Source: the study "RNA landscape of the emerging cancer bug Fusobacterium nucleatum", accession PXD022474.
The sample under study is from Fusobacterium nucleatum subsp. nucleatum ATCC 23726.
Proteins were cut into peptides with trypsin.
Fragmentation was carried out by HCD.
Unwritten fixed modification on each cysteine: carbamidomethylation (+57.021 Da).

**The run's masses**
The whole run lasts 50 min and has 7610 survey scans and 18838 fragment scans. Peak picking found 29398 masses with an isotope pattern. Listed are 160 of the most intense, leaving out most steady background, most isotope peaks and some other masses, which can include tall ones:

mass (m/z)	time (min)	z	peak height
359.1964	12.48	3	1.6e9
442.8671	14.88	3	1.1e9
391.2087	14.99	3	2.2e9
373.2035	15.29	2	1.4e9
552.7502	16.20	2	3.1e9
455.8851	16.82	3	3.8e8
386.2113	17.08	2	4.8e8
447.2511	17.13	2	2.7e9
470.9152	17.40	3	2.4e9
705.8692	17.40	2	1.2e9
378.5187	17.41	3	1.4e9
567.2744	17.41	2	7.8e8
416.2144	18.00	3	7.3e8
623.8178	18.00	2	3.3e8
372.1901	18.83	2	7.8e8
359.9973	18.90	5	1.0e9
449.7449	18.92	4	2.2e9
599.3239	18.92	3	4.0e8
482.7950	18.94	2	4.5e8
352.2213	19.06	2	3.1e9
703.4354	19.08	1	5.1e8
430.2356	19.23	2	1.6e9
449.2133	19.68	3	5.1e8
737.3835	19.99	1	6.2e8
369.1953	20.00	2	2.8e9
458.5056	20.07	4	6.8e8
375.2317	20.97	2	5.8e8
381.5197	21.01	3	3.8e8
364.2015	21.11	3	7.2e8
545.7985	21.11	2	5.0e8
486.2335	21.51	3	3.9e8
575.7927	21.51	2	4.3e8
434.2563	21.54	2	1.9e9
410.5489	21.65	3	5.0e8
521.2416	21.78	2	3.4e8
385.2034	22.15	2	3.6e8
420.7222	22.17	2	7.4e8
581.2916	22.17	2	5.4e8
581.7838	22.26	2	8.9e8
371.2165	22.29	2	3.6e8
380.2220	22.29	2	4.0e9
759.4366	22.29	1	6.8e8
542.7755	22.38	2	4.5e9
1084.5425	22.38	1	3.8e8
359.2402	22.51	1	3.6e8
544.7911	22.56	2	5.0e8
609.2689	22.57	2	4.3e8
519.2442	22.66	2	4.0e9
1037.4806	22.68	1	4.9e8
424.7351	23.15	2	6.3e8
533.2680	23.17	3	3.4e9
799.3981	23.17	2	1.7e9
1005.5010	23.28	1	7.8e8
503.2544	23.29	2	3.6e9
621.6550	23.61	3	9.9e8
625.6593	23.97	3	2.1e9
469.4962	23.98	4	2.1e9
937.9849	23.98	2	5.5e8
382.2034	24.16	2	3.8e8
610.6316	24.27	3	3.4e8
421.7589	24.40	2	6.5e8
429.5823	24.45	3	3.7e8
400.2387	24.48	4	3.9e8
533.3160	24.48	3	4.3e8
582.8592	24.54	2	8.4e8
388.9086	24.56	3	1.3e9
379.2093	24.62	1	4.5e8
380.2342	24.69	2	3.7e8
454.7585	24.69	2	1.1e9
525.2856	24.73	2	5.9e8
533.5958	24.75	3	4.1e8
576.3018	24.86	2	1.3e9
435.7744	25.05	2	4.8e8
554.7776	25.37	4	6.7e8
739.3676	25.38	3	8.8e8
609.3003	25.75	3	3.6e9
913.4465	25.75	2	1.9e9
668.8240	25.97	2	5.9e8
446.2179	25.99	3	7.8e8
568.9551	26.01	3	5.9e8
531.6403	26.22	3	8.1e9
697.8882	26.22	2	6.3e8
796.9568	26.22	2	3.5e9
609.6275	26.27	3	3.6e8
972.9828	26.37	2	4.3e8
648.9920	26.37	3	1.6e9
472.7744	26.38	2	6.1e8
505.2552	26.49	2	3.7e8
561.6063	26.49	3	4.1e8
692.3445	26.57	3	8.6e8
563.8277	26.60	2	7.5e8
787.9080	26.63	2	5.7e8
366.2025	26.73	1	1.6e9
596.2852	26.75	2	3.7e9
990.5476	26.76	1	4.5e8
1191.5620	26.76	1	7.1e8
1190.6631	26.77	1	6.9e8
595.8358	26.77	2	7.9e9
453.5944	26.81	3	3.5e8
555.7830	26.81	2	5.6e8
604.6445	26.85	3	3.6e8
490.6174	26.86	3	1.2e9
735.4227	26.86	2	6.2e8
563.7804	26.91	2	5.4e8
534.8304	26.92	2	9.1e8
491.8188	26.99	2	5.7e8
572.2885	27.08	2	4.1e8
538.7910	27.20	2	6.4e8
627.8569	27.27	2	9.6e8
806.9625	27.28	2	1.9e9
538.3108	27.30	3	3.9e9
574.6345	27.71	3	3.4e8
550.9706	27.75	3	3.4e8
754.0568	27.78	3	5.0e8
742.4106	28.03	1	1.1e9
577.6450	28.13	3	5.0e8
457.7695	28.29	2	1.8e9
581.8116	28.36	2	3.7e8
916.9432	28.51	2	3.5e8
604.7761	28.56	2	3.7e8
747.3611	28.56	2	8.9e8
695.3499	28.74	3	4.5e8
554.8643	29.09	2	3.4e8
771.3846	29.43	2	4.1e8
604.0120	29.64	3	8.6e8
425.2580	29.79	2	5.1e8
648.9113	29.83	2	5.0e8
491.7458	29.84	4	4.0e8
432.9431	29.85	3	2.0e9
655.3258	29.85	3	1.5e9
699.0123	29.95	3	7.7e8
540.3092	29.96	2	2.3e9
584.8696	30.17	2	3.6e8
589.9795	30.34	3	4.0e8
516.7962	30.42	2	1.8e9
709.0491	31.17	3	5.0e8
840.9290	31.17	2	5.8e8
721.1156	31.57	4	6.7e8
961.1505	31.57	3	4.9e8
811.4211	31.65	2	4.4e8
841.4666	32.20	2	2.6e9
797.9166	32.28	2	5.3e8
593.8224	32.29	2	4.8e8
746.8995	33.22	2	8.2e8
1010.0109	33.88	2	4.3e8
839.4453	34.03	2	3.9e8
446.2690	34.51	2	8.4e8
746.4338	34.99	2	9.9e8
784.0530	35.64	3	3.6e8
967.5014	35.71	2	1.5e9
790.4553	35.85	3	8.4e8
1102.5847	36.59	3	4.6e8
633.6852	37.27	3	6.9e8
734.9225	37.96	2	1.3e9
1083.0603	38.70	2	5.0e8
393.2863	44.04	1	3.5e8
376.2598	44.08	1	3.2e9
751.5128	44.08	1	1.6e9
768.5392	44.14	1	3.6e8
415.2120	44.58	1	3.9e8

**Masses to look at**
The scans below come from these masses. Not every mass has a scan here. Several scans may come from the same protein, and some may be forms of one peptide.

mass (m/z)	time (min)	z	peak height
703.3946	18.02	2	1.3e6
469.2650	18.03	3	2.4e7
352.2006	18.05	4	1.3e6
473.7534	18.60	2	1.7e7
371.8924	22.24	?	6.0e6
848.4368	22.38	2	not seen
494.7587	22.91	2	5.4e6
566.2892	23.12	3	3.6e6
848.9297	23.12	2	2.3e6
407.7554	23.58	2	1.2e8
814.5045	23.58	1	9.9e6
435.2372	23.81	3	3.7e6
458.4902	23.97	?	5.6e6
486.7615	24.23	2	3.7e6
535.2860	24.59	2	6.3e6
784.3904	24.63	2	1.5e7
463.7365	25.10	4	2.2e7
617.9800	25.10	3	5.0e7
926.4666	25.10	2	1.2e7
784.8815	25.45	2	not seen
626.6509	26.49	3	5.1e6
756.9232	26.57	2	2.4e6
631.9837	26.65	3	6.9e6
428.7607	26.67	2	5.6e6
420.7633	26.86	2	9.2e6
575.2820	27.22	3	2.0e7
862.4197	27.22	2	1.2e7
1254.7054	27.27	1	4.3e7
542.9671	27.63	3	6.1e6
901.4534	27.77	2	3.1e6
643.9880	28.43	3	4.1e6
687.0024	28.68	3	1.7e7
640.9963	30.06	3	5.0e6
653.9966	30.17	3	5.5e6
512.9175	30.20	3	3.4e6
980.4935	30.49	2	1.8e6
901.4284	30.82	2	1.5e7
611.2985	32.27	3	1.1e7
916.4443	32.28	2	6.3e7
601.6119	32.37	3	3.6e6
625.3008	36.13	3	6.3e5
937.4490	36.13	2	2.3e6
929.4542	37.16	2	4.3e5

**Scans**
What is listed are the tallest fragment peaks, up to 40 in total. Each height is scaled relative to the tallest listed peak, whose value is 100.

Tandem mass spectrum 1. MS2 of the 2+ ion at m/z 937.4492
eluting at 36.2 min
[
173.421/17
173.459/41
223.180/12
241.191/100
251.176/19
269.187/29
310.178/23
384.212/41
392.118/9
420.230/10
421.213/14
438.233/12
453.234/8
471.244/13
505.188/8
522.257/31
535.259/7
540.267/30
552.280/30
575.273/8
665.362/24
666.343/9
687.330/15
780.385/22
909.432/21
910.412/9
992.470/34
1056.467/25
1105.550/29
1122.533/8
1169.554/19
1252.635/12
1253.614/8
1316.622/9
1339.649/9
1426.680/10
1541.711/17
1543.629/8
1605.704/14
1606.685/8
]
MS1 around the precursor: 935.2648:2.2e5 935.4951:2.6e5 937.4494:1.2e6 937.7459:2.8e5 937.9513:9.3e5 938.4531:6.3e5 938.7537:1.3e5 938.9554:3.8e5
Ions assigned: [(241.191, "a2"), (384.212, "b3"), (992.470, "y8-CH4SO"), (552.280, "y4"), (540.267, "b5-H2O"), (1105.550, "y9-CH4SO"), (269.187, "b2"), (1056.467, "y8"), (665.362, "y5"), (310.178, "y2"), (780.385, "y6"), (909.432, "y7"), (251.176, "b2-H2O"), (1169.554, "y9"), (1541.711, "y13-CH4SO"), (687.330, "b6-H2O"), (421.213, "y3-NH3"), (1605.704, "y13"), (471.244, "b4"), (438.233, "y3"), (1426.680, "y12-CH4SO"), (1339.649, "y11-CH4SO"), (1316.622, "y10"), (453.234, "b4-H2O"), (535.259, "y4-NH3")]
Leading candidate: [+42.0106]-LIDSSFIM[+15.9949]EDLNQYK, 0.85

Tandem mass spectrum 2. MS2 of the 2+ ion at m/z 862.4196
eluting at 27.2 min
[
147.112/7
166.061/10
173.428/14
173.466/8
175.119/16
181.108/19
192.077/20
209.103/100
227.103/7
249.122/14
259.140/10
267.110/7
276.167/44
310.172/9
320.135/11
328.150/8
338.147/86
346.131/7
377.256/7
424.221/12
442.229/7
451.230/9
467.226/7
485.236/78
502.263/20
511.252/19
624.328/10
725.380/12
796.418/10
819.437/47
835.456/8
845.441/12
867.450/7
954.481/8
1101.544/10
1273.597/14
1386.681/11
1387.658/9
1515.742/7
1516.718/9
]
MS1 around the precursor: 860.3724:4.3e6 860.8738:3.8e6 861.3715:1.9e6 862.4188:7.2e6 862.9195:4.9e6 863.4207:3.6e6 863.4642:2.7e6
Ions assigned: [(209.103, "b2"), (338.147, "b3"), (511.252, "y4"), (181.108, "a2"), (1273.597, "y12"), (424.221, "y3"), (725.380, "y6"), (320.135, "b3-H2O"), (1386.681, "y13"), (624.328, "y5"), (796.418, "y7"), (1101.544, "y10"), (451.230, "b4"), (310.172, "y2"), (954.481, "y9"), (267.110, "internal HE"), (1515.742, "y14"), (147.112, "y1"), (867.450, "y8")]
Leading candidate: AHEIGDFSAATLSNYK, 0.99

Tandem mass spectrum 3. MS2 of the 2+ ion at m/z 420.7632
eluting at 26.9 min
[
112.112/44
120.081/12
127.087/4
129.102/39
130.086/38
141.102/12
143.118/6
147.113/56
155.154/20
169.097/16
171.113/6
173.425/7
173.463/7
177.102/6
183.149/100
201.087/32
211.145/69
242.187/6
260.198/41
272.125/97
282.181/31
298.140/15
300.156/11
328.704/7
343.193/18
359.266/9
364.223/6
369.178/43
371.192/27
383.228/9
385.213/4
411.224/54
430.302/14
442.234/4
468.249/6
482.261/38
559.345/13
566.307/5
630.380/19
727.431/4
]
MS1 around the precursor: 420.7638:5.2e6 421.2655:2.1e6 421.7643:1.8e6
Ions assigned: no ion series assigned
Leading candidate: unidentified

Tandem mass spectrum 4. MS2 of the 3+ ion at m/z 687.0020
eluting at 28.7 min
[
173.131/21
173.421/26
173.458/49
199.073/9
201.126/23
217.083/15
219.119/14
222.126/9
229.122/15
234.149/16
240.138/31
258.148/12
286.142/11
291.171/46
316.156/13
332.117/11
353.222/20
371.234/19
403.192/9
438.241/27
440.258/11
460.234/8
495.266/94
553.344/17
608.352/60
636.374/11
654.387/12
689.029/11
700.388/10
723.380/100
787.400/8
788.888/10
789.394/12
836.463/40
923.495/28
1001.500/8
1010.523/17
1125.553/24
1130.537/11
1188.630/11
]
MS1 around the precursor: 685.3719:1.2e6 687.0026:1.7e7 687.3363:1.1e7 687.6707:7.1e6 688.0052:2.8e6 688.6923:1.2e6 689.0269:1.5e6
Ions assigned: [(723.380, "y7"), (495.266, "y5"), (608.352, "y6"), (291.171, "y3"), (836.463, "y8"), (240.138, "b2-H2O"), (923.495, "y9"), (438.241, "y4"), (1125.553, "y11"), (201.126, "internal IS"), (173.131, "internal IS-CO"), (353.222, "b3-H2O"), (371.234, "b3"), (1010.523, "y10"), (553.344, "b5-H2O"), (234.149, "y2"), (217.083, "internal SE"), (229.122, "internal LD"), (316.156, "internal SLD"), (258.148, "b2"), (654.387, "b6-CH4SO"), (440.258, "b4-H2O"), (286.142, "internal DIG"), (700.388, "b6-H2O"), (199.073, "internal SE-H2O")]
Leading candidate: EKISLM[+15.9949]SEDSSLDIGFGSK, 0.99

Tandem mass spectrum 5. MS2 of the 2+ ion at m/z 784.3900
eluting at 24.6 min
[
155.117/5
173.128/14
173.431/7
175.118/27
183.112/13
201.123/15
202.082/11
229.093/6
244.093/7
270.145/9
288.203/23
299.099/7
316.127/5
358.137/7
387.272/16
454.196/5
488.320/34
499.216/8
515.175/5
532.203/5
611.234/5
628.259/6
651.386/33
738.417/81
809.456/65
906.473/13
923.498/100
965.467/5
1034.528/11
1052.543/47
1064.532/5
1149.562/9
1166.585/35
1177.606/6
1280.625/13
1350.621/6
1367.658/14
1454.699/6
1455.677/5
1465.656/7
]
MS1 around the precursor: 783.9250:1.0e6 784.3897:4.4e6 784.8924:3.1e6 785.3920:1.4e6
Ions assigned: [(923.498, "y8"), (738.417, "y6"), (809.456, "y7"), (1052.543, "y9"), (1166.585, "y10"), (488.320, "y4"), (651.386, "y5"), (175.118, "y1"), (288.203, "y2"), (387.272, "y3"), (201.123, "b2"), (173.128, "a2"), (1367.658, "y12"), (1280.625, "y11"), (183.112, "b2-H2O"), (906.473, "y8-NH3"), (202.082, "internal SN"), (1034.528, "y9-H2O"), (270.145, "b3-H2O"), (1149.562, "y10-NH3"), (499.216, "b5-NH3"), (358.137, "internal NNE"), (244.093, "internal NE"), (628.259, "b6-NH3"), (1350.621, "y12-NH3"), (1454.699, "y13"), (229.093, "internal NN"), (316.127, "internal SNN")]
Leading candidate: LSSNNENASYTVLR, 0.99

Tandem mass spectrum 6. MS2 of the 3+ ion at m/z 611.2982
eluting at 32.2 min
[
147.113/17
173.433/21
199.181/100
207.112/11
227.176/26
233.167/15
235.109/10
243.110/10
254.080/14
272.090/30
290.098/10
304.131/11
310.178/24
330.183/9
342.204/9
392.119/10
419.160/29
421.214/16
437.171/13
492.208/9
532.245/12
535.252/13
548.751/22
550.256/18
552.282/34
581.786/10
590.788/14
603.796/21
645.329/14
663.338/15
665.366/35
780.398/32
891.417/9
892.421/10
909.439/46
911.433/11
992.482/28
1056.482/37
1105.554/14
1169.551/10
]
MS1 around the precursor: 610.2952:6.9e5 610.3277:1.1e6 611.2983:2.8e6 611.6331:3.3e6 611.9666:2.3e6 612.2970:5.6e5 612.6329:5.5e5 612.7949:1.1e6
Relative to scan 1, the neutral mass is about 42.01 Da lighter. Shared peaks include scan 1's y2, y4, y5, y6, y7, y8 and y9. Shifted by that mass: that scan's b2 to 227.176, b3 to 342.204.
Ions assigned: [(199.181, "a2"), (909.439, "y7"), (1056.482, "y8"), (665.366, "y5"), (552.282, "y4"), (780.398, "y6"), (272.090, "internal DSS-H2O"), (992.482, "y8-CH4SO"), (227.176, "b2"), (310.178, "y2"), (147.113, "y1"), (421.214, "y3-NH3"), (663.338, "b6"), (1105.554, "y9-CH4SO"), (645.329, "b6-H2O"), (535.252, "y4-NH3"), (437.171, "internal DSSF"), (207.112, "internal SF-CO"), (892.421, "y7-NH3"), (1169.551, "y9"), (235.109, "internal SF"), (243.110, "internal NQ"), (290.098, "internal DSS"), (342.204, "b3"), (891.417, "y7-H2O")]
Leading candidate: LIDSSFIM[+15.9949]EDLNQYK, 0.99

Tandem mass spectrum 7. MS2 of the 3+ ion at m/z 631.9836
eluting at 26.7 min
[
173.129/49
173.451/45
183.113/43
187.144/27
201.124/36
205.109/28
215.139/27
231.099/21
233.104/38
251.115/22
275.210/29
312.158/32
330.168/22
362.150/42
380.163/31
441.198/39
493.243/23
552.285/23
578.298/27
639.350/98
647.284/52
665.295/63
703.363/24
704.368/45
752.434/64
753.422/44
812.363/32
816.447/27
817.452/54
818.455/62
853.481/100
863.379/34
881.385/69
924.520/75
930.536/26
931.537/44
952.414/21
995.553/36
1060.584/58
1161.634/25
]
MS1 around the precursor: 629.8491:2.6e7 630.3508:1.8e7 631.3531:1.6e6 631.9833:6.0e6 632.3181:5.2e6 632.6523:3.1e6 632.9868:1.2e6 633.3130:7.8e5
Ions assigned: [(853.481, "y7"), (639.350, "y5"), (924.520, "y8"), (881.385, "b8-H2O"), (752.434, "y6"), (665.295, "b6"), (647.284, "b6-H2O"), (173.129, "internal LS-CO"), (183.113, "internal LS-H2O"), (362.150, "b3-H2O"), (441.198, "b8-H2O++"), (233.104, "b2-H2O"), (201.124, "internal LS"), (995.553, "y9"), (812.363, "b7"), (275.210, "y2"), (215.139, "internal TL"), (187.144, "internal TL-CO"), (493.243, "b4"), (251.115, "b2"), (952.414, "b9-H2O")]
Leading candidate: [+42.0106]-AHEIGDFSAATLSNYKK, 0.85

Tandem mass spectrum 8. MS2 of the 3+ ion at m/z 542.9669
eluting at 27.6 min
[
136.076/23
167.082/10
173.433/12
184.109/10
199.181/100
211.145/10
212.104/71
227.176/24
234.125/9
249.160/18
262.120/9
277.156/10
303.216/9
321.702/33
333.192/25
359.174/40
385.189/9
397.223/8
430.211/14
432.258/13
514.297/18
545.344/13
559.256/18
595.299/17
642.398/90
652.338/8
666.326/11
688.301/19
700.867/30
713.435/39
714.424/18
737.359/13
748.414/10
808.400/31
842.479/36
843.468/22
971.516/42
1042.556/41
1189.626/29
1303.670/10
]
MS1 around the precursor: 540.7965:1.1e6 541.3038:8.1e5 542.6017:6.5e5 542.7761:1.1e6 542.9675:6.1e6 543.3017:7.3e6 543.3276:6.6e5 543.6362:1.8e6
Ions assigned: [(199.181, "a2"), (642.398, "y5"), (212.104, "internal PN"), (971.516, "y8"), (1042.556, "y9"), (359.174, "internal PNF"), (713.435, "y6"), (842.479, "y7"), (321.702, "y5++"), (700.867, "y12++"), (1189.626, "y10"), (227.176, "b2"), (688.301, "internal PNFAEE"), (559.256, "internal PNFAE"), (430.211, "internal PNFA"), (545.344, "y4"), (432.258, "y3"), (211.145, "internal IP"), (184.109, "internal PN-CO"), (1303.670, "y11"), (262.120, "internal NF"), (303.216, "y2"), (234.125, "internal NF-CO"), (652.338, "y11++")]
Leading candidate: IIPNFAEEAPIERK, 0.99

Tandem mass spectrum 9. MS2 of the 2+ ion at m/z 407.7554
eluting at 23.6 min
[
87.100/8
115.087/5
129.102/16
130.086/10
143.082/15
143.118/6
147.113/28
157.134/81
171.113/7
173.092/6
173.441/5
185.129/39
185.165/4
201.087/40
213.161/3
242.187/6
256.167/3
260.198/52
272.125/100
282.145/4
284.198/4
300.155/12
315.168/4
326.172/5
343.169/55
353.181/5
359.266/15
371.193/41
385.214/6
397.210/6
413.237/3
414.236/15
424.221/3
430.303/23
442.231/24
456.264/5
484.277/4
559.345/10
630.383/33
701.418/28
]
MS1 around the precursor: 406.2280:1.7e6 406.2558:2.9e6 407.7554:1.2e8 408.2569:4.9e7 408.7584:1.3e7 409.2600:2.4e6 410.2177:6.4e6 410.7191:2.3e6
Ions assigned: [(272.125, "internal AAE"), (157.134, "a2"), (260.198, "y2"), (371.193, "internal AEAV"), (201.087, "internal AE"), (185.129, "b2"), (630.383, "y6"), (147.113, "y1"), (701.418, "y7"), (430.303, "y4"), (129.102, "y1-H2O"), (143.082, "internal AA"), (359.266, "y3"), (300.155, "internal EAV"), (559.345, "y5"), (130.086, "y1-NH3"), (171.113, "internal AV"), (173.092, "internal AE-CO"), (143.118, "internal AV-CO"), (242.187, "y2-H2O"), (115.087, "internal AA-CO"), (185.165, "internal VI-CO"), (282.145, "internal EAV-H2O"), (284.198, "internal AVI"), (256.167, "b3"), (413.237, "internal EAVI"), (213.161, "internal VI")]
Leading candidate: LAAEAVIK, 0.99

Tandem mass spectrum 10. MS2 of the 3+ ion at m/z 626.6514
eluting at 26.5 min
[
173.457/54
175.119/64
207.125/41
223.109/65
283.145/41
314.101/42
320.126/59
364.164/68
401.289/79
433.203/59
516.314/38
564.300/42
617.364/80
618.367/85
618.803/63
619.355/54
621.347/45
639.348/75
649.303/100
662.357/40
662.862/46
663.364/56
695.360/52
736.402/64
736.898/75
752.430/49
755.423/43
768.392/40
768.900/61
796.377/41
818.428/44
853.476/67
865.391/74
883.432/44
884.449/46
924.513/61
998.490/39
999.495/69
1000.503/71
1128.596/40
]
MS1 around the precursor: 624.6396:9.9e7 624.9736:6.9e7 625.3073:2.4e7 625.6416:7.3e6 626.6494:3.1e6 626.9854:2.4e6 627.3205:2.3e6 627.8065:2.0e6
Ions assigned: [(649.303, "b6"), (639.348, "y5"), (865.391, "b8-H2O"), (364.164, "b3"), (853.476, "y7"), (924.513, "y8"), (320.126, "internal GDF"), (433.203, "b8-H2O++"), (752.430, "y6"), (621.347, "y5-H2O"), (207.125, "a2"), (796.377, "b7")]
Leading candidate: [+26.0157]-AHEIGDFSAATLSNYKK, 0.40

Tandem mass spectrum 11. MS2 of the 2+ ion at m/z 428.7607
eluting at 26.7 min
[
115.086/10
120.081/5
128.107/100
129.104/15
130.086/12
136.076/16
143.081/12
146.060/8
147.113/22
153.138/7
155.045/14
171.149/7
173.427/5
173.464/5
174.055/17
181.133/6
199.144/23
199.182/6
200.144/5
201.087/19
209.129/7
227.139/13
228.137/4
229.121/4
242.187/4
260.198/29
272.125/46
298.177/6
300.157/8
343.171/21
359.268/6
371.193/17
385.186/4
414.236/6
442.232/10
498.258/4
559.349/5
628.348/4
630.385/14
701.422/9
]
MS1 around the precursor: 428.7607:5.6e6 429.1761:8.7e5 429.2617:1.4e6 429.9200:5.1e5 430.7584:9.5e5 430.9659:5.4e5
Relative to scan 9, this peptide measures about 42.01 Da heavier. Shared peaks include that scan's y1, y2, y3, y5, y6 and y7. Moved by the same mass: that scan's b2 to 227.139, b3 to 298.177.
Ions assigned: [(128.107, "a1"), (272.125, "internal AAE"), (260.198, "y2"), (199.144, "a2"), (147.113, "y1"), (201.087, "internal AE"), (371.193, "internal AEAV"), (129.104, "y1-H2O"), (630.385, "y6"), (227.139, "b2"), (130.086, "y1-NH3"), (143.081, "internal AA"), (115.086, "internal AA-CO"), (701.422, "y7"), (300.157, "internal EAV"), (209.129, "b2-H2O"), (359.268, "y3"), (298.177, "b3"), (559.349, "y5"), (498.258, "b5"), (242.187, "y2-H2O")]
Leading candidate: [+42.0106]-LAAEAVIK, 0.90

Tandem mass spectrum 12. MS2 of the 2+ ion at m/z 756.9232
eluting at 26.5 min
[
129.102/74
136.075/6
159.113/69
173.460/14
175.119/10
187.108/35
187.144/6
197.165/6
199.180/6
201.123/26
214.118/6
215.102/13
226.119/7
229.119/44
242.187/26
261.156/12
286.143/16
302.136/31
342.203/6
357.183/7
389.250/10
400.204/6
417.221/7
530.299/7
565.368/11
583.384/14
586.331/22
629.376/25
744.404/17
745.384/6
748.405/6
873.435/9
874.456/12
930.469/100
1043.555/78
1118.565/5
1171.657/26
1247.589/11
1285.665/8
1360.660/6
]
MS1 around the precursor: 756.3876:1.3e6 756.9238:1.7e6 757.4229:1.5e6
Ions assigned: [(930.469, "y8"), (1043.555, "y9"), (229.119, "b2"), (187.108, "internal DV-CO"), (1171.657, "y10"), (201.123, "a2"), (242.187, "internal IK"), (629.376, "y5"), (586.331, "y10++"), (744.404, "y6"), (583.384, "b5"), (215.102, "internal DV"), (565.368, "b5-H2O"), (175.119, "y1"), (873.435, "y7"), (417.221, "y3"), (530.299, "y4"), (748.405, "p-NH3++"), (342.203, "b3")]
Leading candidate: EVIKLGEDVINQR, 0.99

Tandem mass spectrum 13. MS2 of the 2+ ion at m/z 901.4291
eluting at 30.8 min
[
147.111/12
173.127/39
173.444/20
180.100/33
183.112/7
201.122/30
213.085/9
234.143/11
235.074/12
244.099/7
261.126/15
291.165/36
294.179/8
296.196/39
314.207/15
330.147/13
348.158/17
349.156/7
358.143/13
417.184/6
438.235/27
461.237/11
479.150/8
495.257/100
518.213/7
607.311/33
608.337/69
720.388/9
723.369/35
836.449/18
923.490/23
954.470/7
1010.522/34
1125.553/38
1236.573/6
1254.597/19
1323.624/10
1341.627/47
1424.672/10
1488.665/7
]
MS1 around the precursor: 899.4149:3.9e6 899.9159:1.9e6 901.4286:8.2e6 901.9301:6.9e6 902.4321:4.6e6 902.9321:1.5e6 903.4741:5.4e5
Relative to scan 4, the neutral mass is about 257.14 Da lighter. Recurring here: scan 4's y4, y5, y6, y7, y8, y9, y10 and y11.
Ions assigned: [(495.257, "y5"), (608.337, "y6"), (1341.627, "y13"), (296.196, "b3-H2O"), (173.127, "a2"), (1125.553, "y11"), (291.165, "y3"), (723.369, "y7"), (1010.522, "y10"), (201.122, "b2"), (438.235, "y4"), (923.490, "y9"), (1254.597, "y12"), (836.449, "y8"), (348.158, "internal SLM[+15.9949]"), (261.126, "internal LM[+15.9949]"), (314.207, "b3"), (330.147, "internal SLM[+15.9949]-H2O"), (235.074, "internal M[+15.9949]S"), (147.111, "y1"), (461.237, "b4"), (234.143, "y2"), (1323.624, "y13-H2O"), (1488.665, "y14"), (183.112, "b2-H2O"), (1236.573, "y12-H2O")]
Leading candidate: ISLM[+15.9949]SEDSSLDIGFGSK, 0.99

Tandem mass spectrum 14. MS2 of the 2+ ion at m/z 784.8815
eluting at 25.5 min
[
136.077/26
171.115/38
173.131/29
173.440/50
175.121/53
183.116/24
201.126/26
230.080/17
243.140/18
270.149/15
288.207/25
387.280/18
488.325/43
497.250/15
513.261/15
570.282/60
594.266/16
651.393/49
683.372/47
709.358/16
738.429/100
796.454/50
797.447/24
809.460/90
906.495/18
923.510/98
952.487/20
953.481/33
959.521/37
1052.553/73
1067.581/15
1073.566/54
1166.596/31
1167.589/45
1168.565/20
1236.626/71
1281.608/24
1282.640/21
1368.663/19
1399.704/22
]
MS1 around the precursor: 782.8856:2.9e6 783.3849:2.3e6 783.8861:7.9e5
Ions assigned: [(738.429, "y6"), (923.510, "y8"), (809.460, "y7"), (1052.553, "y9"), (175.121, "y1"), (651.393, "y5"), (488.325, "y4"), (1166.596, "y10"), (173.131, "a2"), (201.126, "b2"), (136.077, "imm Y"), (288.207, "y2"), (183.116, "b2-H2O"), (1368.663, "y12"), (387.280, "y3"), (230.080, "internal N[+0.9840]N"), (270.149, "b3-H2O")]
Leading candidate: LSSN[+0.9840]NENASYTVLR, 0.50; LSSNN[+0.9840]ENASYTVLR, 0.50
Same sequence; the site is what is uncertain.

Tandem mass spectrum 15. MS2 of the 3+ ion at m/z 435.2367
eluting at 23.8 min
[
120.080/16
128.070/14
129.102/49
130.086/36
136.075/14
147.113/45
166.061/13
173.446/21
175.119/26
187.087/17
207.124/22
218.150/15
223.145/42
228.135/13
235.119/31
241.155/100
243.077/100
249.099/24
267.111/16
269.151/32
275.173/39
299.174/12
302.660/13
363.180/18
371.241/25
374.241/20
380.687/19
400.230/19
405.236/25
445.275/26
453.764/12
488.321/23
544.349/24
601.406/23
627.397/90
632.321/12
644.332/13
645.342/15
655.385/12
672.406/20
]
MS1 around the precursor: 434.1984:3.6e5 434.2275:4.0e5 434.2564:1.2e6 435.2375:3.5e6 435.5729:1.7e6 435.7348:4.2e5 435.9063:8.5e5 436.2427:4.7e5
Ions assigned: [(241.155, "a2"), (129.102, "y1-H2O"), (147.113, "y1"), (223.145, "y5++"), (275.173, "y3"), (130.086, "y1-NH3"), (269.151, "b2"), (235.119, "internal PH"), (445.275, "y5"), (405.236, "y8++"), (544.349, "y6"), (207.124, "internal PH-CO"), (672.406, "y7"), (374.241, "y4"), (380.687, "b6++"), (363.180, "internal PHQ"), (218.150, "y2"), (128.070, "a1"), (228.135, "internal QV"), (299.174, "internal QVA"), (655.385, "y7-NH3"), (453.764, "y9++")]
Leading candidate: [+26.0157]-ELEPHQVAVGAK, 0.85

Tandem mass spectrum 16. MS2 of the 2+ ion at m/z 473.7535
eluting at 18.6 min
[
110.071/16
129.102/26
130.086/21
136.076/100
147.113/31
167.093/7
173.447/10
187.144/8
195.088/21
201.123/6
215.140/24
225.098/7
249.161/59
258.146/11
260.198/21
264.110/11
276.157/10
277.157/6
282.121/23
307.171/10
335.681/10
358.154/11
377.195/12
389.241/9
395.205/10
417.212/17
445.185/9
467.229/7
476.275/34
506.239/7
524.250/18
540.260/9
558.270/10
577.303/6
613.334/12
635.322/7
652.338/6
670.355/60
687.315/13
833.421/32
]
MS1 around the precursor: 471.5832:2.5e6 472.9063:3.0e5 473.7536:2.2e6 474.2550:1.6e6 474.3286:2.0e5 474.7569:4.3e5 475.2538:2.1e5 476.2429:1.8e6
Ions assigned: [(136.076, "imm Y"), (670.355, "y6"), (249.161, "a2"), (476.275, "y4"), (833.421, "y7"), (147.113, "y1"), (129.102, "y1-H2O"), (282.121, "internal GHS"), (130.086, "y1-NH3"), (195.088, "internal GH"), (417.212, "y7++"), (110.071, "imm H"), (613.334, "y5"), (258.146, "y2-H2O"), (264.110, "internal GHS-H2O"), (358.154, "internal YGH"), (335.681, "y6++"), (558.270, "b5"), (307.171, "y5++"), (276.157, "y2"), (395.205, "internal GHSL"), (540.260, "b5-H2O"), (445.185, "internal YGHS"), (389.241, "y3"), (467.229, "internal HSLE"), (167.093, "internal GH-CO"), (225.098, "internal HS"), (277.157, "b2"), (201.123, "internal SL")]
Leading candidate: LYGHSLEK, 0.99

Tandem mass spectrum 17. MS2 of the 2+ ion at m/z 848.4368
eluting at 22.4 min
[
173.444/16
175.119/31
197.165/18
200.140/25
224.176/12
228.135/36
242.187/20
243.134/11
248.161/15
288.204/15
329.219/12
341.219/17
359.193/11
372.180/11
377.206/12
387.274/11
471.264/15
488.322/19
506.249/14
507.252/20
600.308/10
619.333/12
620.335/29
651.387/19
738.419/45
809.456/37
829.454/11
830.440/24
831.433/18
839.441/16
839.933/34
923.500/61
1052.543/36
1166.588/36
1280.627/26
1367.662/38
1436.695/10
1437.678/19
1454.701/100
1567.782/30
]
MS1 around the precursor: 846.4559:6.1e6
Relative to scan 5, the neutral mass is about 128.09 Da heavier. The peaks in common include scan 5's y6, y7, y8, y9, y10, y11, y12 and y13. Shifted by that mass: scan 5's b2 to 329.219 (b3 here).
Ions assigned: [(1454.701, "y13"), (923.500, "y8"), (738.419, "y6"), (1367.662, "y12"), (809.456, "y7"), (1166.588, "y10"), (1052.543, "y9"), (839.933, "p-NH3++"), (175.119, "y1"), (1567.782, "y14"), (1280.627, "y11"), (242.187, "b2"), (651.387, "y5"), (1437.678, "y13-NH3"), (488.322, "y4"), (839.441, "p-H2O++"), (288.204, "y2"), (224.176, "b2-H2O"), (329.219, "b3"), (387.274, "y3"), (1436.695, "y13-H2O")]
Leading candidate: KLSSNNENASYTVLR, 0.99

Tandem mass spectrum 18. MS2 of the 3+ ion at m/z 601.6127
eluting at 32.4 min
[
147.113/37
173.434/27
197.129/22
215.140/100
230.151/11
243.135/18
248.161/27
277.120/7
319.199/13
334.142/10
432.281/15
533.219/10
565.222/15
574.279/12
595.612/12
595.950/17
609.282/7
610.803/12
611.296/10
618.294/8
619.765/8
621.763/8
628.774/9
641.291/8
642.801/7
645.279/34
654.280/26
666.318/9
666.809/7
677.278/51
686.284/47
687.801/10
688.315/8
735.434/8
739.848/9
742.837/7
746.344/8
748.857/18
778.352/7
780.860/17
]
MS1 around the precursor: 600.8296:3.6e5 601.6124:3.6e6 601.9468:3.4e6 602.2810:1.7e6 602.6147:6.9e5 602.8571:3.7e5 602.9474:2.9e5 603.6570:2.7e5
Ions assigned: [(215.140, "a2"), (147.113, "y1"), (248.161, "y2"), (243.135, "b2"), (748.857, "y14-CH4SO++"), (595.950, "p-H2O+++ isotope"), (780.860, "y14++"), (432.281, "y4"), (319.199, "y3"), (595.612, "p-H2O+++"), (230.151, "y2-H2O"), (334.142, "internal FEG"), (642.801, "y12++")]
Leading candidate: EIFEGLPAM[+15.9949]VDDIATK and a calcium ion in place of two protons (+37.947 Da), position not fixed by the fragments, 0.40

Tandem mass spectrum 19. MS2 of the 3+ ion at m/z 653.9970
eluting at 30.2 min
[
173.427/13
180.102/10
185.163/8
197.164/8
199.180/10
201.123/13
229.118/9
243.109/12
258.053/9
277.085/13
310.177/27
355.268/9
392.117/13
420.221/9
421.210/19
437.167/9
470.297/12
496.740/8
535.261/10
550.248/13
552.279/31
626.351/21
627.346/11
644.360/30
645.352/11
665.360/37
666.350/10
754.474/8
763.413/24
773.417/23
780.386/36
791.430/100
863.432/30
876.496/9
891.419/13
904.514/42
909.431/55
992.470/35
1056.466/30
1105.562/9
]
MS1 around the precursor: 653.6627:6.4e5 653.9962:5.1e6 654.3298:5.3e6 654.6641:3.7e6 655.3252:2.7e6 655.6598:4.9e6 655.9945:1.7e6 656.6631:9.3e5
Relative to scan 6, the neutral mass is about 128.10 Da heavier. The peaks in common include scan 6's y2, y4, y5, y6, y7 and y8. Shifted by that mass: that scan's b2 to 355.268 (b3 here), b3 to 470.297 (b4 here), b6 to 791.430 (b7 here).
Ions assigned: [(791.430, "b7"), (909.431, "y7"), (904.514, "b8"), (665.360, "y5"), (780.386, "y6"), (992.470, "y8-CH4SO"), (552.279, "y4"), (1056.466, "y8"), (644.360, "b6"), (310.177, "y2"), (773.417, "b7-H2O"), (626.351, "b6-H2O"), (421.210, "y3-NH3"), (891.419, "y7-H2O"), (201.123, "internal ID-CO"), (277.085, "internal M[+15.9949]E"), (470.297, "b4"), (243.109, "internal NQ"), (420.221, "y3-H2O"), (355.268, "b3"), (437.167, "internal DSSF"), (229.118, "internal ID")]
Leading candidate: KLIDSSFIM[+15.9949]EDLNQYK, 0.99

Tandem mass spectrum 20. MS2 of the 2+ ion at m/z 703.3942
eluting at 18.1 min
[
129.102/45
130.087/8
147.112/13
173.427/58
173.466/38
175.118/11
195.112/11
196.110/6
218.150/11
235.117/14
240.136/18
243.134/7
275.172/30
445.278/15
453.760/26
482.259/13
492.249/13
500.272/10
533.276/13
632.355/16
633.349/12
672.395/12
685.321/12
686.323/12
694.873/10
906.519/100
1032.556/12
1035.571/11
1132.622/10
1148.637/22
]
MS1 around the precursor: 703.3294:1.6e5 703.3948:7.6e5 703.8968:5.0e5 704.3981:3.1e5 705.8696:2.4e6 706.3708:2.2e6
Compared with scan 15, the neutral mass is about 102.09 Da heavier. Recurring here: scan 15's y1, y2, y3, y5, y7 and y9++.
Ions assigned: [(906.519, "y9"), (129.102, "y1-H2O"), (275.172, "y3"), (453.760, "y9++"), (1148.637, "y11"), (240.136, "b2-H2O"), (632.355, "internal PHQVAV"), (445.278, "y5"), (235.117, "internal PH"), (482.259, "b4-H2O"), (147.112, "y1"), (1032.556, "b9"), (672.395, "y7"), (1035.571, "y10"), (218.150, "y2"), (694.873, "p-NH3++"), (500.272, "b4"), (130.087, "y1-NH3"), (243.134, "internal EL")]
Leading candidate: KELEPHQVAVGAK, 0.99

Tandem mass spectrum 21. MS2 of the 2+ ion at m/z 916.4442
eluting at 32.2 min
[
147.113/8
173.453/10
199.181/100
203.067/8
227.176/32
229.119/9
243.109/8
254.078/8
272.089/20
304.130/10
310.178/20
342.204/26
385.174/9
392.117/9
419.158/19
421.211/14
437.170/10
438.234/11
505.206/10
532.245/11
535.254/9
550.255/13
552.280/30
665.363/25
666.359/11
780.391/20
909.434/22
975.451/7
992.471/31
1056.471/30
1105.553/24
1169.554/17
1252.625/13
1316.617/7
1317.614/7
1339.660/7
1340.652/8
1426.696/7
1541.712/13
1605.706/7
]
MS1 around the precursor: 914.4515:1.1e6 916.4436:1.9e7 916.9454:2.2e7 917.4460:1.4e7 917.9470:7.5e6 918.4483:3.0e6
The same neutral mass as scan 6, in a different charge state and at about the same time. The peaks in common include scan 6's y1, y2, y4, y5, y6, y7, y8 and y9.
Ions assigned: [(199.181, "a2"), (227.176, "b2"), (992.471, "y8-CH4SO"), (552.280, "y4"), (1056.471, "y8"), (342.204, "b3"), (665.363, "y5"), (1105.553, "y9-CH4SO"), (909.434, "y7"), (780.391, "y6"), (310.178, "y2"), (1169.554, "y9"), (421.211, "y3-NH3"), (1541.712, "y13-CH4SO"), (1252.625, "y10-CH4SO"), (438.234, "y3"), (437.170, "internal DSSF"), (535.254, "y4-NH3"), (229.119, "internal ID"), (392.117, "internal M[+15.9949]ED"), (147.113, "y1"), (203.067, "internal DS"), (1340.652, "y11-CH4SO isotope"), (243.109, "internal NQ"), (1426.696, "y12-CH4SO"), (1317.614, "y10 isotope"), (1339.660, "y11-CH4SO"), (1605.706, "y13"), (1316.617, "y10")]
Leading candidate: LIDSSFIM[+15.9949]EDLNQYK, 0.99

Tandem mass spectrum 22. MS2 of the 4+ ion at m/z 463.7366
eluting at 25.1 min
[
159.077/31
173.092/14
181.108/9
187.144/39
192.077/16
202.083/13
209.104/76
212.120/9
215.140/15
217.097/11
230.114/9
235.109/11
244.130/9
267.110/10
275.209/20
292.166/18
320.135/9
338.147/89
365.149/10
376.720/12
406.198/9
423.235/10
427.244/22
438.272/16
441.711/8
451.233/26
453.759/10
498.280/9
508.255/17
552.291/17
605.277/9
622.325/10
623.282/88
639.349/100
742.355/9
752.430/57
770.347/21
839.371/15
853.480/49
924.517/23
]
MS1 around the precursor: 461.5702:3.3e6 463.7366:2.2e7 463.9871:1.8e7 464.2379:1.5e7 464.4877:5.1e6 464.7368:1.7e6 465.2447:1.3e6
Against scan 7, this peptide measures about 42.01 Da lighter. Shared peaks include scan 7's y2, y5, y6, y7 and y8. Moved by the same mass: that scan's b2 to 209.104, b4 to 451.233, b6 to 623.282, b7 to 770.347.
Ions assigned: [(639.349, "y5"), (338.147, "b3"), (623.282, "b6"), (209.104, "b2"), (752.430, "y6"), (853.480, "y7"), (187.144, "internal TL-CO"), (159.077, "internal SA"), (451.233, "b4"), (924.517, "y8"), (427.244, "y7++"), (770.347, "b7"), (275.209, "y2"), (292.166, "internal YK"), (508.255, "b5"), (438.272, "y3"), (215.140, "internal TL"), (839.371, "b8-H2O"), (173.092, "internal AT"), (202.083, "internal SN"), (376.720, "y6++"), (235.109, "internal FS"), (217.097, "internal FS-H2O"), (622.325, "y5-NH3"), (453.759, "y8-H2O++"), (423.235, "a4"), (267.110, "internal HE"), (365.149, "internal SNY"), (181.108, "a2"), (244.130, "internal AAT"), (320.135, "b3-H2O"), (742.355, "a7"), (230.114, "internal SAA"), (498.280, "y9++")]
Leading candidate: AHEIGDFSAATLSNYKK, 0.99

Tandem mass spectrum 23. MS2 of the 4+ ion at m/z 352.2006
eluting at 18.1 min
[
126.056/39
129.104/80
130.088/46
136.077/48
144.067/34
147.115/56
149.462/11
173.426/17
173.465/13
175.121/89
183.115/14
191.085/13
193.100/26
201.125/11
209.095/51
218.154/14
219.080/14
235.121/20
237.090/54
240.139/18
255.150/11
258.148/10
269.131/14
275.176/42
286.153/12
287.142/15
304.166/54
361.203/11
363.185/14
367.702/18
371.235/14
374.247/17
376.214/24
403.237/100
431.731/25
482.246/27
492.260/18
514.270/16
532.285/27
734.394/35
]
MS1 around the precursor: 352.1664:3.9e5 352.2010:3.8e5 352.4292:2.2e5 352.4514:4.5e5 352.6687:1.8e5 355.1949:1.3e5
The same neutral mass as scan 20, in a different charge state and at about the same time. Recurring here: that scan's y1, y2 and y3.
Ions assigned: [(129.104, "y1-H2O"), (147.115, "y1"), (130.088, "y1-NH3"), (275.176, "y3"), (734.394, "b6"), (431.731, "b7++"), (240.139, "b2-H2O"), (367.702, "b6++"), (374.247, "y4"), (371.235, "b3"), (363.185, "internal PHQ"), (218.154, "y2"), (201.125, "y2-NH3"), (258.148, "b2")]
Leading candidate: KELEPHQVAVGAK, 0.99

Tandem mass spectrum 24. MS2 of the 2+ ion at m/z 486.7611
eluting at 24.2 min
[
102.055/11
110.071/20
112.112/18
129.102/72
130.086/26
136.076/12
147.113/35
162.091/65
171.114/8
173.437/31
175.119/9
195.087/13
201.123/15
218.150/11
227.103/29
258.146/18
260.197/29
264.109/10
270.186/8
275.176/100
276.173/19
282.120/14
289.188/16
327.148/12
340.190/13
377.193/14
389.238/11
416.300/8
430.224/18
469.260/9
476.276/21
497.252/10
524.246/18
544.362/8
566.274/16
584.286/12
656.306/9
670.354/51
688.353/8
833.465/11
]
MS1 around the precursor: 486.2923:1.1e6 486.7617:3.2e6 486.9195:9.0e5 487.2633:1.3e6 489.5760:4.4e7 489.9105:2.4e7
Against scan 16, the neutral mass is about 26.02 Da heavier. The peaks in common include scan 16's y1, y3, y4 and y6. Shifted by that mass: scan 16's b5 to 584.286.
Ions assigned: [(275.176, "a2"), (129.102, "y1-H2O"), (670.354, "y6"), (147.113, "y1"), (130.086, "y1-NH3"), (476.276, "y4"), (110.071, "imm H"), (112.112, "a1"), (258.146, "y2-H2O"), (566.274, "b5-H2O"), (201.123, "internal SL"), (282.120, "internal GHS"), (195.087, "internal GH"), (584.286, "b5"), (136.076, "imm Y"), (389.238, "y3"), (102.055, "imm E"), (497.252, "b4"), (264.109, "internal GHS-H2O"), (469.260, "a4")]
Leading candidate: [+26.0157]-LYGHSLEK, 0.80

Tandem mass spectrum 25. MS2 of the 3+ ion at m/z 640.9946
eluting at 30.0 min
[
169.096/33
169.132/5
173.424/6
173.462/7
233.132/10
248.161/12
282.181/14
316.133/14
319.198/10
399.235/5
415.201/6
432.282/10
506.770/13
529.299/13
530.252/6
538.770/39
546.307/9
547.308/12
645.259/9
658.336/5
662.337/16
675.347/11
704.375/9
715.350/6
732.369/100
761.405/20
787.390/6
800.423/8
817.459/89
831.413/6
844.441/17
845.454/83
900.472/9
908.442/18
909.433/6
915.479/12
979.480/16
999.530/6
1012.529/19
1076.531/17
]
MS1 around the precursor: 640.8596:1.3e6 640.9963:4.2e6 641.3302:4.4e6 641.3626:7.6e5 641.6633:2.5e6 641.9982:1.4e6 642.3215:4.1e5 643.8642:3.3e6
Ions assigned: [(732.369, "b6"), (817.459, "a7"), (845.454, "b7"), (538.770, "y10++"), (169.096, "internal PA"), (761.405, "y7"), (1012.529, "y10-CH4SO"), (908.442, "y8"), (844.441, "y8-CH4SO"), (1076.531, "y10"), (979.480, "y9"), (662.337, "y6"), (316.133, "internal PAM[+15.9949]"), (282.181, "internal LPA"), (506.770, "y10-CH4SO++"), (529.299, "y5-H2O"), (915.479, "y9-CH4SO"), (248.161, "y2"), (547.308, "y5"), (675.347, "b5"), (319.198, "y3"), (432.282, "y4"), (546.307, "b4"), (704.375, "a6"), (645.259, "internal PAM[+15.9949]VDD"), (415.201, "internal PAM[+15.9949]V"), (530.252, "y10-NH3++"), (399.235, "b3")]
Leading candidate: REIFEGLPAM[+15.9949]VDDIATK, 0.99

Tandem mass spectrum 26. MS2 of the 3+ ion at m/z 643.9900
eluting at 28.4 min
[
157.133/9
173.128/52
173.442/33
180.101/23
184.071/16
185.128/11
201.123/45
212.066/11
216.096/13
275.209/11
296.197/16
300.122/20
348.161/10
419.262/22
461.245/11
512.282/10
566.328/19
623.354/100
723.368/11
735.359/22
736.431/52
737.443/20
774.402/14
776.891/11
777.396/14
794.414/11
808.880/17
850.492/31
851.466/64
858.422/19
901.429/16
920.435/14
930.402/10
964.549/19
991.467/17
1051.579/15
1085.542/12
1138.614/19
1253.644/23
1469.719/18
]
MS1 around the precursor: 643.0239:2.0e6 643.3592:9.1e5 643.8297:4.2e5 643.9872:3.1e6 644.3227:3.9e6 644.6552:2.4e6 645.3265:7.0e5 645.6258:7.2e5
Relative to scan 13, the neutral mass is about 128.10 Da heavier. Shared peaks include that scan's b2 and b4. Shifted by that mass: scan 13's y1 to 275.209 (y2 here), y3 to 419.262 (y4 here), y4 to 566.328 (y5 here), y5 to 623.354 (y6 here), y6 to 736.431 (y7 here).
Ions assigned: [(623.354, "y6"), (851.466, "y8"), (173.128, "a2"), (736.431, "y7"), (201.123, "b2"), (1253.644, "y12"), (735.359, "y14++"), (419.262, "y4"), (1138.614, "y11"), (566.328, "y5"), (964.549, "y9"), (1469.719, "y14"), (808.880, "y15++"), (296.197, "b3-H2O"), (1051.579, "y10"), (275.209, "y2"), (461.245, "b4"), (348.161, "internal SLM[+15.9949]")]
Leading candidate: ISLM[+15.9949]SEDSSLDIGFGSKK, 0.99

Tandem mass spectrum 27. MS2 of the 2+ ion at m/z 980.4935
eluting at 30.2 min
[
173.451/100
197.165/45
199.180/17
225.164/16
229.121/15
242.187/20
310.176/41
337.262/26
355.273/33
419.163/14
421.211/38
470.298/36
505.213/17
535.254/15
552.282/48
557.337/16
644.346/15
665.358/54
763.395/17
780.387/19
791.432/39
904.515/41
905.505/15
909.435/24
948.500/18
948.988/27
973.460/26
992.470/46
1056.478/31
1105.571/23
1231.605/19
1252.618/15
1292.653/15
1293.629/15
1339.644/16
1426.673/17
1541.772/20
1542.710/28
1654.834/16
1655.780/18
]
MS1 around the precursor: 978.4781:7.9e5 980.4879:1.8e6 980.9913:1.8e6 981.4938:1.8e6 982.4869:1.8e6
The same neutral mass as scan 19, at another charge and at about the same time. The peaks in common include that scan's b7, b8, y2, y4, y5, y6, y7 and y8.
Ions assigned: [(665.358, "y5"), (552.282, "y4"), (992.470, "y8-CH4SO"), (310.176, "y2"), (904.515, "b8"), (791.432, "b7"), (421.211, "y3-NH3"), (470.298, "b4"), (355.273, "b3"), (1056.478, "y8"), (337.262, "b3-H2O"), (909.435, "y7"), (242.187, "b2"), (780.387, "y6"), (948.500, "p-CH4SO++"), (225.164, "b2-NH3"), (557.337, "b5"), (535.254, "y4-NH3"), (1252.618, "y10-CH4SO")]
Leading candidate: KLIDSSFIM[+15.9949]EDLNQYK, 0.99

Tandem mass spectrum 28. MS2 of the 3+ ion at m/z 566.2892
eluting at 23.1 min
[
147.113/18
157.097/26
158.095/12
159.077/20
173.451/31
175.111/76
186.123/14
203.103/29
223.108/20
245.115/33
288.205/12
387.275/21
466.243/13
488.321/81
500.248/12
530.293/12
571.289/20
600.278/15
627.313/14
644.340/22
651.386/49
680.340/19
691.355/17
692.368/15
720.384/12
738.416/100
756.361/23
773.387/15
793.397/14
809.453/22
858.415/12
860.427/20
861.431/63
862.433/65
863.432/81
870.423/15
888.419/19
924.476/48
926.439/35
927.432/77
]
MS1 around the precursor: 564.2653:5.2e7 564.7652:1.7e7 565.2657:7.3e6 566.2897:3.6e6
Compared with scan 17, this peptide measures about 0.99 Da heavier. Recurring here: that scan's y2, y3, y4, y5, y6 and y7. Moved by the same mass: scan 17's y8 to 924.476.
Ions assigned: [(738.416, "y6"), (488.321, "y4"), (651.386, "y5"), (924.476, "y8"), (756.361, "b7-NH3"), (809.453, "y7"), (644.340, "b6"), (387.275, "y3"), (888.419, "b8"), (773.387, "b7"), (627.313, "b6-NH3"), (158.095, "y1-NH3"), (530.293, "b5"), (288.205, "y2")]
Leading candidate: KLSSNNEN[+0.9840]ASYTVLR, 0.99

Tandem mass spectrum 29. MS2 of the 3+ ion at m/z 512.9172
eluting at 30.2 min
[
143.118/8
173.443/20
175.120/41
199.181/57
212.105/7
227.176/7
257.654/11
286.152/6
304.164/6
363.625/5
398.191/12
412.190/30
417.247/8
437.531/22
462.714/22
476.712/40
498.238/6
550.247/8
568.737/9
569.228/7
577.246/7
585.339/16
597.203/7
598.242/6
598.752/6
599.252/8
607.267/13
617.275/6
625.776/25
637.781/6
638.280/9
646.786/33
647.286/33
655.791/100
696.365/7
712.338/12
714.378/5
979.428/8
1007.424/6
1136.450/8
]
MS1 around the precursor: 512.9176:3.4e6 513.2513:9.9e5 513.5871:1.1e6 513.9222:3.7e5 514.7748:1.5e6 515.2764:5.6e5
Compared with scan 8, the neutral mass is about 90.15 Da lighter. The peaks in common include that scan's b2. Moved by the same mass, divided by the ion's charge: scan 8's y11++ to 607.267 (y10++ here), y12++ to 655.791 (y11++ here).
Ions assigned: [(655.791, "y11++"), (199.181, "a2"), (175.120, "y1"), (476.712, "y8++"), (647.286, "y11-NH3++"), (646.786, "y11-H2O++"), (437.531, "y11+++"), (585.339, "b5"), (607.267, "y10++"), (712.338, "y12++"), (257.654, "y4++"), (550.247, "y9++"), (417.247, "y3"), (599.252, "y10-NH3++ isotope"), (597.203, "internal PNFAE[+37.9469]"), (212.105, "internal PN"), (696.365, "y6-H2O"), (227.176, "b2"), (598.752, "y10-NH3++"), (304.164, "y2"), (286.152, "y2-H2O"), (714.378, "y6")]
Leading candidate: IIPNFAEEAPIER and a calcium ion in place of two protons (+37.947 Da), position not fixed by the fragments, 0.90

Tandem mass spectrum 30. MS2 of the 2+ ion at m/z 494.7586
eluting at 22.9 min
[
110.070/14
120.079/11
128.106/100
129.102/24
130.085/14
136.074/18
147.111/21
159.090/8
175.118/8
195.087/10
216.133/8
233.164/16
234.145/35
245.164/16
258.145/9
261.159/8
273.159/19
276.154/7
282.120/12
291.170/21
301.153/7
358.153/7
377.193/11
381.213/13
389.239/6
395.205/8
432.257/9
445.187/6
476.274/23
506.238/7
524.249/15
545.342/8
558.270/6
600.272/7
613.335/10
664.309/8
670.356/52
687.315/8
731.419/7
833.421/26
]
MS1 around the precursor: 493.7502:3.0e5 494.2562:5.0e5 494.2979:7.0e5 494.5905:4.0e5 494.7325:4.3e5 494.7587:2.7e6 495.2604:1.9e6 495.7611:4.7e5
Relative to scan 16, this peptide measures about 42.01 Da heavier. Shared peaks include that scan's y1, y2, y3, y4, y5, y6 and y7. Moved by the same mass: scan 16's b5 to 600.272.
Ions assigned: [(128.106, "a1"), (670.356, "y6"), (833.421, "y7"), (129.102, "y1-H2O"), (476.274, "y4"), (147.111, "y1"), (291.170, "a2"), (136.074, "imm Y"), (130.085, "y1-NH3"), (110.070, "imm H"), (282.120, "internal GHS"), (613.335, "y5"), (195.087, "internal GH"), (258.145, "y2-H2O"), (395.205, "internal GHSL"), (301.153, "b2-H2O"), (276.154, "y2"), (600.272, "b5"), (358.153, "internal YGH"), (389.239, "y3"), (445.187, "internal YGHS")]
Leading candidate: [+42.0106]-LYGHSLEK, 0.85

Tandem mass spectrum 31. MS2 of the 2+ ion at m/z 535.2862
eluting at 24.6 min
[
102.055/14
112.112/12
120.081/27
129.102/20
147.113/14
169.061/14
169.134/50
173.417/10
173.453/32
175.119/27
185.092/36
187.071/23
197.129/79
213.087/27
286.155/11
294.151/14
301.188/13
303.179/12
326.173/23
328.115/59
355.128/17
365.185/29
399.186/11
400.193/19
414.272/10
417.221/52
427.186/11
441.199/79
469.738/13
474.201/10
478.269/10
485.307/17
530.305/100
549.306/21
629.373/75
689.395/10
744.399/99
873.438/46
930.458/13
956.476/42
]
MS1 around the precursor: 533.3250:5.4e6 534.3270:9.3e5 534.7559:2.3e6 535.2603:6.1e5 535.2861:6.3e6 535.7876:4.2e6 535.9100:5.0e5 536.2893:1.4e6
Relative to scan 12, this peptide measures about 443.27 Da lighter. The peaks in common include that scan's y1, y3, y4, y5, y6, y7 and y8.
Ions assigned: [(530.305, "y4"), (744.399, "y6"), (197.129, "b2"), (441.199, "b4"), (629.373, "y5"), (417.221, "y3"), (169.134, "a2"), (873.438, "y7"), (175.119, "y1"), (187.071, "internal GE"), (326.173, "b3"), (400.193, "y3-NH3"), (102.055, "imm E"), (169.061, "internal GE-H2O"), (930.458, "y8"), (112.112, "a1"), (303.179, "y2"), (286.155, "y2-NH3")]
Leading candidate: [+26.0157]-LGEDVINQR, 0.85

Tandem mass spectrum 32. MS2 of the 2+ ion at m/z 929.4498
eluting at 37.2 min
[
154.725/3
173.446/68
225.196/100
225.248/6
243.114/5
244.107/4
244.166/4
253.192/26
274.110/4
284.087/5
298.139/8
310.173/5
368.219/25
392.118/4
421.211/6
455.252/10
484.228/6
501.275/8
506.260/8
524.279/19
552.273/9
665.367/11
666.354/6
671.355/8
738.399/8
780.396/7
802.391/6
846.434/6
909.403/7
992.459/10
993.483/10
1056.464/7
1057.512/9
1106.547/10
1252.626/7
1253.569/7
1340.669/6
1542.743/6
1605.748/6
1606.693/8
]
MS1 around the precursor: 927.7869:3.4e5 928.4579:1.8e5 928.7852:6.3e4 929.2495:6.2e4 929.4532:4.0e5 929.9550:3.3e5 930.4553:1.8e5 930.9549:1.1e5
Against scan 21, this peptide measures about 26.01 Da heavier. The peaks in common include that scan's y2, y4, y5, y6 and y8. Moved by the same mass: scan 21's b2 to 253.192, b3 to 368.219.
Ions assigned: [(225.196, "a2"), (253.192, "b2"), (368.219, "b3"), (524.279, "b5-H2O"), (665.367, "y5"), (455.252, "b4"), (552.273, "y4"), (1056.464, "y8"), (780.396, "y6"), (1252.626, "y10-CH4SO"), (421.211, "y3-NH3"), (310.173, "y2")]
Leading candidate: [+26.0157]-LIDSSFIM[+15.9949]EDLNQYK, 0.90

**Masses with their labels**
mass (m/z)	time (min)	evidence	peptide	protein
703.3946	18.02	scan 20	KELEPHQVAVGAK	fixC
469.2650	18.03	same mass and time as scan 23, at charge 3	KELEPHQVAVGAK	fixC
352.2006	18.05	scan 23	KELEPHQVAVGAK	fixC
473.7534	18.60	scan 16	LYGHSLEK	fixC
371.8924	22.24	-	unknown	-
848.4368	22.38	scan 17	KLSSNNENASYTVLR	fixC
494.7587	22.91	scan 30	[+42.0106]-LYGHSLEK	fixC
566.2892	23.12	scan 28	KLSSNNEN[+0.9840]ASYTVLR	fixC
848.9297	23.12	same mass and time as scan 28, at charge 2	KLSSNNEN[+0.9840]ASYTVLR	fixC
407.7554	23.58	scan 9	LAAEAVIK	fixC
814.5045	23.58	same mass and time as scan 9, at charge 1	LAAEAVIK	fixC
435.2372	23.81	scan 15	[+26.0157]-ELEPHQVAVGAK	fixC
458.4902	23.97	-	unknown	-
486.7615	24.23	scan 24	[+26.0157]-LYGHSLEK (uncertain)	fixC, if the peptide is right
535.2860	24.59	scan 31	[+26.0157]-LGEDVINQR	fixC
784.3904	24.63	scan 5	LSSNNENASYTVLR	fixC
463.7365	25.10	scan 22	AHEIGDFSAATLSNYKK	fixC
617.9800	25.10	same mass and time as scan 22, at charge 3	AHEIGDFSAATLSNYKK	fixC
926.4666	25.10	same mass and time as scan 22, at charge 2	AHEIGDFSAATLSNYKK	fixC
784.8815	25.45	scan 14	LSSN[+0.9840]NENASYTVLR (site uncertain)	fixC
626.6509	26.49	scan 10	[+26.0157]-AHEIGDFSAATLSNYKK (only a guess)	fixC, if the peptide is right
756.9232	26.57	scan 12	EVIKLGEDVINQR	fixC
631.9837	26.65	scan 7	[+42.0106]-AHEIGDFSAATLSNYKK	fixC
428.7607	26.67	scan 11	[+42.0106]-LAAEAVIK	fixC
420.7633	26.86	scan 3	unknown	-
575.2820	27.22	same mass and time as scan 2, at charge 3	AHEIGDFSAATLSNYK	fixC
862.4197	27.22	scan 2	AHEIGDFSAATLSNYK	fixC
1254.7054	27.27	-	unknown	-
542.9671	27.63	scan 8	IIPNFAEEAPIERK	fixC
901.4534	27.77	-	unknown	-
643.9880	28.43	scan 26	ISLM[+15.9949]SEDSSLDIGFGSKK	fixC
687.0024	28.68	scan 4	EKISLM[+15.9949]SEDSSLDIGFGSK	fixC
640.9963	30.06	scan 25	REIFEGLPAM[+15.9949]VDDIATK	fixC
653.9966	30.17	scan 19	KLIDSSFIM[+15.9949]EDLNQYK	fixC
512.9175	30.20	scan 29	IIPNFAEEAPIER plus a calcium ion in place of two protons (+37.947 Da), site not determined	fixC
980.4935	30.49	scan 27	KLIDSSFIM[+15.9949]EDLNQYK	fixC
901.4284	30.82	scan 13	ISLM[+15.9949]SEDSSLDIGFGSK	fixC
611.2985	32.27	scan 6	LIDSSFIM[+15.9949]EDLNQYK	fixC
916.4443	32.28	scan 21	LIDSSFIM[+15.9949]EDLNQYK	fixC
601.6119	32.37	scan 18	EIFEGLPAM[+15.9949]VDDIATK and a calcium ion in place of two protons (+37.947 Da), position not fixed by the fragments (only a guess)	fixC, if the peptide is right
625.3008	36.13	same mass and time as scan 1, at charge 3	[+42.0106]-LIDSSFIM[+15.9949]EDLNQYK	fixC
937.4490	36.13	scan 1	[+42.0106]-LIDSSFIM[+15.9949]EDLNQYK	fixC
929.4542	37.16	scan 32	[+26.0157]-LIDSSFIM[+15.9949]EDLNQYK	fixC

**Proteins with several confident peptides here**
- Scans 1, 2, 4, 5, 6, 7, 8, 9, 11, 12, 13, 14, 15, 16, 17, 19, 20, 21, 22, 23, 25, 26, 27, 28, 29, 30, 31 and 32: 18 peptides of FAD dependent oxidoreductase (fixC, D5REM2). These scans cover residues 50-71, 75-108, 175-200, 327-366 and 375-391 of its 431 residues. Scans 10, 18 and 24 may belong here too.